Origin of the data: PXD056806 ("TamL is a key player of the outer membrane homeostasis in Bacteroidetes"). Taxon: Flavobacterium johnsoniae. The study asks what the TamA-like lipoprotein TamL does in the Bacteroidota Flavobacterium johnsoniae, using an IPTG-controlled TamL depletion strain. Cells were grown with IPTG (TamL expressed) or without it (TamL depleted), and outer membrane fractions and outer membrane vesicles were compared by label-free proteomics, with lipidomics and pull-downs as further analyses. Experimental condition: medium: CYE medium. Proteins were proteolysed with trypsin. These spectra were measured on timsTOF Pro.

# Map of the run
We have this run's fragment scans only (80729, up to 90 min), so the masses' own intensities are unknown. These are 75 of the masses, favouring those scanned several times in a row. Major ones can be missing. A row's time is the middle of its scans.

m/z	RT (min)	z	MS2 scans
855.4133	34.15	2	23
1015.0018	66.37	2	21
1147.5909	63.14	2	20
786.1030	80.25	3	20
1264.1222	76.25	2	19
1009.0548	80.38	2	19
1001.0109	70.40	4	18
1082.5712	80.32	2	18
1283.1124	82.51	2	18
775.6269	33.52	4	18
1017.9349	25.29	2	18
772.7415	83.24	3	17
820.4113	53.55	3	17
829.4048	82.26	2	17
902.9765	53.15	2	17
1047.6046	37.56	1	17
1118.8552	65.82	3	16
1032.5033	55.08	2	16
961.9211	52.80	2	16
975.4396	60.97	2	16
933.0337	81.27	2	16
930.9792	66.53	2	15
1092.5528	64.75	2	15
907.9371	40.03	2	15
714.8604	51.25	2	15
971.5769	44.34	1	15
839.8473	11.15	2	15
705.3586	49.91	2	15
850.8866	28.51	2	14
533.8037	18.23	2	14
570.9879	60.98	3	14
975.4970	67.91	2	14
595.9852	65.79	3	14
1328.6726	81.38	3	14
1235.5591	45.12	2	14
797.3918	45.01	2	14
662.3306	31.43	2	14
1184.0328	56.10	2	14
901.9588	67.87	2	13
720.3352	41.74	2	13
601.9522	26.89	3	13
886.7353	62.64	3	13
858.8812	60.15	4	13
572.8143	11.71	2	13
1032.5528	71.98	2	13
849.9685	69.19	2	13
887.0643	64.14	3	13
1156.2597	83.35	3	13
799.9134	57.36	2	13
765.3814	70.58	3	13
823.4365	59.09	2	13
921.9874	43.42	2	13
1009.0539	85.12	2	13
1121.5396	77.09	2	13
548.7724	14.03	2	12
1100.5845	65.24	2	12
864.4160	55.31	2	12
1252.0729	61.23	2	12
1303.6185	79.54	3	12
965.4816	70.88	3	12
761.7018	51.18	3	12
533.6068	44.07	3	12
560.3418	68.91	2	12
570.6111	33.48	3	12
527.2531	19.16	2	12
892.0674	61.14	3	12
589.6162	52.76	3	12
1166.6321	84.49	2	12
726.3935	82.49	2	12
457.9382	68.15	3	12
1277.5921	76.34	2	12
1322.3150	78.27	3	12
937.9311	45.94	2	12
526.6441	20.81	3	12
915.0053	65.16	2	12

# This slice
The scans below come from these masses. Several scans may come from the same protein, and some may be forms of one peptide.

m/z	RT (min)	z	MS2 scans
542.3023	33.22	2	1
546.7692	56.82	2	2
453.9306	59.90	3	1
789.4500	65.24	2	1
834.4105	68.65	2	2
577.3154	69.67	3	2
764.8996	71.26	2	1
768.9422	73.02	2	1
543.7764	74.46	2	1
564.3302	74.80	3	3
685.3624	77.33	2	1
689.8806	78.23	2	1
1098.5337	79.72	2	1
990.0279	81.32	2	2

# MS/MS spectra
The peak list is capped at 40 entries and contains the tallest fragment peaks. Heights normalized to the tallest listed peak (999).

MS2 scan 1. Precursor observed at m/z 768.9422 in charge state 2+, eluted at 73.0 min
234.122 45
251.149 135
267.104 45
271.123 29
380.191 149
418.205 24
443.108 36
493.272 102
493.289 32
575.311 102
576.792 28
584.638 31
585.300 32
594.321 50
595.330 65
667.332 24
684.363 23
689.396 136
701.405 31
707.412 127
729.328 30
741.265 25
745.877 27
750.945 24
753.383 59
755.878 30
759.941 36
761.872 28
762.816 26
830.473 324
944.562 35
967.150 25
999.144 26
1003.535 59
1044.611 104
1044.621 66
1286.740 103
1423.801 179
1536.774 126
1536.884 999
Shortlist:
1) LHEITIPTLMIGAK (confidence 0.99)
Identified fragments:
| m/z | ion |
|---|---|
| 830.47 | y8 |
| 1423.80 | y13 |
| 380.19 | b3 |
| 689.40 | b6-H2O |
| 251.15 | b2 |
| 707.41 | b6 |
| 1044.61 | y10 |
| 1286.74 | y12 |
| 493.27 | b4 |
| 575.31 | b10(2+) |
| 594.32 | b5 |
| 759.94 | prec-H2O(2+) |

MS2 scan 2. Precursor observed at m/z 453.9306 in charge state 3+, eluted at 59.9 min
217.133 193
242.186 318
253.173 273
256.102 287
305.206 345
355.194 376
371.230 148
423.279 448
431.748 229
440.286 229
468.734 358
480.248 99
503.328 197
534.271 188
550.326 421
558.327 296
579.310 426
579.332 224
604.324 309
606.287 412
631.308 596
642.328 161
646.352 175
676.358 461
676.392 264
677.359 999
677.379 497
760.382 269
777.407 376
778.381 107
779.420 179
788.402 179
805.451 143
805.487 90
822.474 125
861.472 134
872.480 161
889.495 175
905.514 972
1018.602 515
Shortlist:
1) MIPIKTPVGEFK (confidence 0.99)
Identified fragments:
| m/z | ion |
|---|---|
| 905.51 | y8 |
| 1018.60 | y9 |
| 676.36 | y6 |
| 579.31 | y5 |
| 777.41 | y7 |
| 558.33 | y10(2+) |
| 760.38 | y7-NH3 |
| 440.29 | internal PIKT |
| 217.13 | a2 |
| 480.25 | y4 |

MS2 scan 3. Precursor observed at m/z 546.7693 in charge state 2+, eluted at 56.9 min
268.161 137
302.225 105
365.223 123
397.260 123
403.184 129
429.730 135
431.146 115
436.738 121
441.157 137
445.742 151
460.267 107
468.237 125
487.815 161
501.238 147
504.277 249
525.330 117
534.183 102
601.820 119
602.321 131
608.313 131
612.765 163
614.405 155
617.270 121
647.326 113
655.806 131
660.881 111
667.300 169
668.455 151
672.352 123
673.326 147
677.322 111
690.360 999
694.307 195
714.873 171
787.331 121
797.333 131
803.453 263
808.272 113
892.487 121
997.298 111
Shortlist:
1) DSSLWTIDR (confidence 0.99)
Identified fragments:
| m/z | ion |
|---|---|
| 690.36 | y5 |
| 504.28 | y4 |
| 445.74 | y7(2+) |
| 673.33 | y5-NH3 |
| 403.18 | b4 |
| 672.35 | y5-H2O |
| 436.74 | y7-H2O(2+) |

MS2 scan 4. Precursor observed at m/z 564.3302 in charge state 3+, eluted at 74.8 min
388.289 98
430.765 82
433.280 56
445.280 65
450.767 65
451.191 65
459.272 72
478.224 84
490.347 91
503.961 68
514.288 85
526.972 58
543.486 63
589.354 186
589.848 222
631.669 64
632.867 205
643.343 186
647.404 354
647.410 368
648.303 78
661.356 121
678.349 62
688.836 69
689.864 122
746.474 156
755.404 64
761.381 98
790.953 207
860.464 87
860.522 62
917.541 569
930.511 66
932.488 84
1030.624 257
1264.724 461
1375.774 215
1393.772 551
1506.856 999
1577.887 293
Shortlist:
1) LALESFLGNVGTTLKK (confidence 0.99)
Identified fragments:
| m/z | ion |
|---|---|
| 1506.86 | y14 |
| 917.54 | y9 |
| 1393.77 | y13 |
| 1264.72 | y12 |
| 647.41 | y6 |
| 1577.89 | y15 |
| 1030.62 | y10 |
| 1375.77 | y13-H2O |
| 632.87 | y12(2+) |
| 643.34 | b6-H2O |
| 589.35 | y11(2+) |
| 746.47 | y7 |
| 661.36 | b6 |
| 388.29 | y3 |
| 514.29 | b5 |
| 430.77 | y8(2+) |
| 459.27 | y9(2+) |
| 450.77 | y9-NH3(2+) |
| 860.52 | y8 |

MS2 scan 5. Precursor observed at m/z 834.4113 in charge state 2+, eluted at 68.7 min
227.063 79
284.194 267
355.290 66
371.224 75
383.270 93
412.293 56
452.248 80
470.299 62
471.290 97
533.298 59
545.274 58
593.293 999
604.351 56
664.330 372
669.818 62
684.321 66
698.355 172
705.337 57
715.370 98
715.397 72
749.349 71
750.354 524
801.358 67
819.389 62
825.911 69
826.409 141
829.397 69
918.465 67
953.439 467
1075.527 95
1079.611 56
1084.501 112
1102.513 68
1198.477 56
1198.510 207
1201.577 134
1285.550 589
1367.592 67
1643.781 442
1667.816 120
Shortlist:
1) GLLVSNMMASAPEYGK (confidence 0.99)
Identified fragments:
| m/z | ion |
|---|---|
| 593.29 | y5 |
| 1285.55 | y12 |
| 953.44 | y9 |
| 664.33 | y6 |
| 284.19 | b3 |
| 1198.51 | y11 |
| 698.36 | b7-NH3 |
| 1667.82 | prec |
| 1084.50 | y10 |
| 715.37 | b7 |
| 1075.53 | b11 |
| 383.27 | b4 |
| 749.35 | y14(2+) |
| 825.91 | prec-NH3(2+) |
| 829.40 | b8-NH3 |
| 1367.59 | y13-NH3 |
| 470.30 | b5 |

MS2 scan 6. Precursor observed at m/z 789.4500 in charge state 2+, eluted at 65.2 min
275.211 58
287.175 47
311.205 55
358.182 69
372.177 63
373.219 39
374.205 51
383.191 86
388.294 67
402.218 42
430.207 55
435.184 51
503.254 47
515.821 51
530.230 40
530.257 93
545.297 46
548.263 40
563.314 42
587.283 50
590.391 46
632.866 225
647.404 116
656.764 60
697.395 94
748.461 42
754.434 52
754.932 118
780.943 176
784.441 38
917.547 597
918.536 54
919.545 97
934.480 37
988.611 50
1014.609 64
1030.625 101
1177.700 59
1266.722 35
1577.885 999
Compared with scan 4, this peptide measures about 113.08 Da lighter. Shared peaks include that scan's y3, y6, y9, y10 and y12(2+). Moved by the same mass: that scan's b6 to 548.26 (b5 here).
Shortlist:
1) ALESFLGNVGTTLKK (confidence 0.99)
Identified fragments:
| m/z | ion |
|---|---|
| 917.55 | y9 |
| 632.87 | y12(2+) |
| 780.94 | prec-NH3(2+) |
| 647.40 | y6 |
| 1030.63 | y10 |
| 697.40 | y13(2+) |
| 530.26 | b5-H2O |
| 383.19 | b4-H2O |
| 388.29 | y3 |
| 1177.70 | y11 |
| 275.21 | y2 |
| 515.82 | y10(2+) |
| 590.39 | y5 |
| 548.26 | b5 |

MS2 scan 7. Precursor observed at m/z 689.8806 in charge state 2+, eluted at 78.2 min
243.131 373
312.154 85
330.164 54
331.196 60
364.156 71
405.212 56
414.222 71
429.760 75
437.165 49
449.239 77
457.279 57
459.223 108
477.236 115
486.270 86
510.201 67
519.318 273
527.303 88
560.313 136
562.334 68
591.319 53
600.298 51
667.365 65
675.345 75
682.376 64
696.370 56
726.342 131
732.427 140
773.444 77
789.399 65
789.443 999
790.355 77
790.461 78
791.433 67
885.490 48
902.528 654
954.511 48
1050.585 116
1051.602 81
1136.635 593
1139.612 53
Shortlist:
1) LESFLGNVGTTLK (confidence 0.99)
Identified fragments:
| m/z | ion |
|---|---|
| 789.44 | y8 |
| 902.53 | y9 |
| 1136.64 | y11 |
| 243.13 | b2 |
| 519.32 | y5 |
| 732.43 | y7 |
| 560.31 | y11-NH3(2+) |
| 477.24 | b4 |
| 459.22 | b4-H2O |
| 312.15 | b3-H2O |
| 449.24 | a4 |
| 405.21 | internal SFLG |
| 330.16 | b3 |
| 885.49 | y9-NH3 |

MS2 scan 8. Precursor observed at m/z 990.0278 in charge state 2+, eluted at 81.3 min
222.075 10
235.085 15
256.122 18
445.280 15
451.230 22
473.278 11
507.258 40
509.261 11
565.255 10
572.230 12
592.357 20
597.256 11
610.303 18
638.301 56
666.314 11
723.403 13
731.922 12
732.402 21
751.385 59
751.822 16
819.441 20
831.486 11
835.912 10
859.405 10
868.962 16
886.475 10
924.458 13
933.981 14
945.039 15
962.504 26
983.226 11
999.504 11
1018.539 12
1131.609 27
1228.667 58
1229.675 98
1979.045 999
Shortlist:
1) IPVYFMPGLAASPAIFER (confidence 0.90)
Identified fragments:
| m/z | ion |
|---|---|
| 1979.05 | prec |
| 751.39 | b6 |
| 1228.67 | y12 |
| 1131.61 | y11 |
| 451.23 | y3 |
| 732.40 | y6 |
| 819.44 | y7 |
| 445.28 | a4 |
| 1018.54 | b9 |
| 473.28 | b4 |

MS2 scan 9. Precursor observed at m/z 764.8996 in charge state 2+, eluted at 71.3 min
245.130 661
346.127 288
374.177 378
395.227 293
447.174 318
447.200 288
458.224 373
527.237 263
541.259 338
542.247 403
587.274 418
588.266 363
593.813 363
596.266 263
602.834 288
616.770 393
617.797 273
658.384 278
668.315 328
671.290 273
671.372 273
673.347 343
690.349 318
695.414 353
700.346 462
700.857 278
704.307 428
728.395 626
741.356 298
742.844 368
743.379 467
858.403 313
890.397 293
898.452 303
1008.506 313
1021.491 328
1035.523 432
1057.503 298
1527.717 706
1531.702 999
Shortlist:
1) IQTDETIGYLFTK (confidence 0.99)
Identified fragments:
| m/z | ion |
|---|---|
| 728.40 | y6 |
| 587.27 | b5 |
| 458.22 | b4 |
| 593.81 | y10(2+) |
| 1021.49 | b9 |
| 395.23 | y3 |
| 671.29 | b6-NH3 |
| 671.37 | y5 |

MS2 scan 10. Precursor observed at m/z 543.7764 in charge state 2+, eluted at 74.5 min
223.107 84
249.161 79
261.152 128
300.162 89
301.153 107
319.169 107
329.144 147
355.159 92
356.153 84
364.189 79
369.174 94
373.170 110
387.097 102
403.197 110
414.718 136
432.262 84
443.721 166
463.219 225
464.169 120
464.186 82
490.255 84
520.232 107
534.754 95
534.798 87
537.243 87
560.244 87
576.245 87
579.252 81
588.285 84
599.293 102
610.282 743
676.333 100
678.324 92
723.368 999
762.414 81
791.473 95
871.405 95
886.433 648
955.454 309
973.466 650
Shortlist:
1) SIYVSFENK (confidence 0.90)
Identified fragments:
| m/z | ion |
|---|---|
| 723.37 | y6 |
| 886.43 | y7 |
| 463.22 | internal VSFE |
| 443.72 | y7(2+) |
| 261.15 | y2 |
| 373.17 | y3-NH3 |
| 520.23 | y4-NH3 |
| 364.19 | b3 |

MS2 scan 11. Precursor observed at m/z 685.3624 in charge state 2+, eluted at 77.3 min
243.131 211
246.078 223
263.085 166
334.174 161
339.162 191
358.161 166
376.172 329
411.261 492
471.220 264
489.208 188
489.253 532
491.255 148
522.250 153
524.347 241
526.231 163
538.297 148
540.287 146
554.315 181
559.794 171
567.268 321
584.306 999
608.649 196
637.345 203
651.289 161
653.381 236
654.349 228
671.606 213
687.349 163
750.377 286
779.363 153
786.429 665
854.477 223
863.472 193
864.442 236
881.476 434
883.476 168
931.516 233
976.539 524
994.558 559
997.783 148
Shortlist:
1) LNENLPSIILED (confidence 0.85)
Identified fragments:
| m/z | ion |
|---|---|
| 584.31 | b5 |
| 786.43 | y7 |
| 994.56 | b9 |
| 489.25 | y4 |
| 976.54 | b9-H2O |
| 411.26 | internal LPSI |
| 881.48 | b8 |
| 376.17 | y3 |
| 750.38 | b7-H2O |
| 471.22 | b4 |
| 524.35 | internal PSIIL |
| 864.44 | b8-NH3 |
| 863.47 | b8-H2O |
| 339.16 | b3-H2O |
| 263.09 | y2 |
| 358.16 | y3-H2O |

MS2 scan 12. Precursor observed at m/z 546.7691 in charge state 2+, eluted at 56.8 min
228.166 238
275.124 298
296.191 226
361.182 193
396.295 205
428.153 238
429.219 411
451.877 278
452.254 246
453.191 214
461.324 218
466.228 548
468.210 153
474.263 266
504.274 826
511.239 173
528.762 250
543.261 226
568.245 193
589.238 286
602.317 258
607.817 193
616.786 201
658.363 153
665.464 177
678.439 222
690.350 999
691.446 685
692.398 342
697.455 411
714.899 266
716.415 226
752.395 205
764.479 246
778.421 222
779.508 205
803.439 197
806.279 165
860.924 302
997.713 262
Shortlist:
1) DSSLWTIDR (confidence 0.90)
Identified fragments:
| m/z | ion |
|---|---|
| 690.35 | y5 |
| 504.27 | y4 |
| 803.44 | y6 |

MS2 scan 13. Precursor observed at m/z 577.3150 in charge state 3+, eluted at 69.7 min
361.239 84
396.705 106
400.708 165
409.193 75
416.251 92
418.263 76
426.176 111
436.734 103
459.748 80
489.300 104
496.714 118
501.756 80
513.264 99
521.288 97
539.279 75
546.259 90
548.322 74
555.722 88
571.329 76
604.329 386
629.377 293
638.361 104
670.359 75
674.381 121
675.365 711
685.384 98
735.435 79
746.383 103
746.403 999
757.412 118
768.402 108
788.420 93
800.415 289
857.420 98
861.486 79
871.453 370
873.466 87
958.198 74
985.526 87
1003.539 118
Shortlist:
1) NKSELIDAIAADAGITK (confidence 0.99)
Identified fragments:
| m/z | ion |
|---|---|
| 746.40 | y8 |
| 675.37 | y7 |
| 604.33 | y6 |
| 871.45 | b8 |
| 800.42 | b7 |
| 400.71 | b7(2+) |
| 489.30 | y5 |
| 685.38 | b6 |
| 361.24 | y3 |
| 418.26 | y4 |

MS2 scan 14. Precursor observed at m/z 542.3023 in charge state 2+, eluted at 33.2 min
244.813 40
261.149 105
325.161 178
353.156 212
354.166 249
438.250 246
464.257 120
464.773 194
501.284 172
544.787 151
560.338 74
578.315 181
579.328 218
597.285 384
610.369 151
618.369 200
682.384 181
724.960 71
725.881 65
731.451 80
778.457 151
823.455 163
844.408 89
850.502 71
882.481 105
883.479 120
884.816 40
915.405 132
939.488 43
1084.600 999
Shortlist:
1) GGTHIMILNK (confidence 0.90)
Identified fragments:
| m/z | ion |
|---|---|
| 597.29 | b6 |
| 353.16 | b4 |
| 618.37 | y5 |
| 823.46 | b8 |
| 731.45 | y6 |

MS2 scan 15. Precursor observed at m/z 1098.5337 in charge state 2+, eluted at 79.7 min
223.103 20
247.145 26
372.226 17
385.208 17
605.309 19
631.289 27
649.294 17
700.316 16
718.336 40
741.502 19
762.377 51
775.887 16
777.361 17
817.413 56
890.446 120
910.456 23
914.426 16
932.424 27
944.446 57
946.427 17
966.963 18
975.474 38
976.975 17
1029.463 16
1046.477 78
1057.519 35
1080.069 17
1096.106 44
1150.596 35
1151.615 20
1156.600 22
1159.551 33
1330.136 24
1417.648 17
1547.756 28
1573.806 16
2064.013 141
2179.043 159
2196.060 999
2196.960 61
Shortlist:
1) VFMN(deam)GVIQFINDVNDEKVN (confidence 0.90)
Identified fragments:
| m/z | ion |
|---|---|
| 2196.06 | prec |
| 2064.01 | b18 |
| 890.45 | b8 |
| 1046.48 | y9 |
| 817.41 | y7 |
| 762.38 | b7 |
| 718.34 | y6 |
| 975.47 | y17(2+) |
| 1150.60 | b10 |
| 1159.55 | y10 |
| 1547.76 | y13 |
| 631.29 | b6-H2O |
| 932.42 | y8 |
| 247.15 | b2 |
| 966.96 | y17-NH3(2+) |
| 649.29 | b6 |
| 385.21 | internal N(deam)GVI |
| 1417.65 | y12-NH3 |
| 1029.46 | y9-NH3 |
| 700.32 | y6-H2O |
| 914.43 | y8-H2O |

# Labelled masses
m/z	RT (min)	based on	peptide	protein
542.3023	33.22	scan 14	GGTHIMILNK	Pimeloyl-ACP methyl ester carboxylesterase (A0A1M7DX26)
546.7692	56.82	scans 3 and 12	DSSLWTIDR	fpaP
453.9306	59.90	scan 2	MIPIKTPVGEFK	fpaP
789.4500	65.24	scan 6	ALESFLGNVGTTLKK	DNA-binding protein HU-beta (A0A1M7DUC6)
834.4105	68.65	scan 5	GLLVSNMMASAPEYGK	fpaP
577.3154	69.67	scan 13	NKSELIDAIAADAGITK	DNA-binding protein HU-beta (A0A1M7DUC6)
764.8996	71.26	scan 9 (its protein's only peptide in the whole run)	IQTDETIGYLFTK	Hemoglobin (A0A1M5TTD0) (or a close relative) (rests on one peptide)
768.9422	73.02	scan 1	LHEITIPTLMIGAK	fpaP
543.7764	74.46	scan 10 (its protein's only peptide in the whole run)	SIYVSFENK	VWFA domain-containing protein (A5FI82) (rests on one peptide)
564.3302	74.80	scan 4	LALESFLGNVGTTLKK	DNA-binding protein HU-beta (A0A1M7DUC6)
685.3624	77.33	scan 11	LNENLPSIILED	Pimeloyl-ACP methyl ester carboxylesterase (A0A1M7DX26)
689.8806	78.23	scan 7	LESFLGNVGTTLK	DNA-binding protein HU-beta (A0A1M7DUC6)
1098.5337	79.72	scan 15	VFMN(deam)GVIQFINDVNDEKVN	fpaP
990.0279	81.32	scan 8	IPVYFMPGLAASPAIFER	Pimeloyl-ACP methyl ester carboxylesterase (A0A1M7DX26)

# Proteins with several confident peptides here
- Scans 1, 2, 3, 5, 12 and 15: 5 peptides of Proline iminopeptidase (fpaP, A5FIF5). These scans cover residues 1-12, 70-78, 122-137, 228-241 and 279-297 of its 297 residues.
- Scans 4, 6, 7 and 13: 4 peptides of DNA-binding protein HU-beta (SAMN05444388_103121, A0A1M7DUC6). These scans cover residues 2-18 and 23-38 of its 90 residues.
- Scans 8, 11 and 14: 3 peptides of Pimeloyl-ACP methyl ester carboxylesterase (SAMN05444388_10383, A0A1M7DX26). These scans cover residues 4-21, 195-204 and 208-219 of its 219 residues.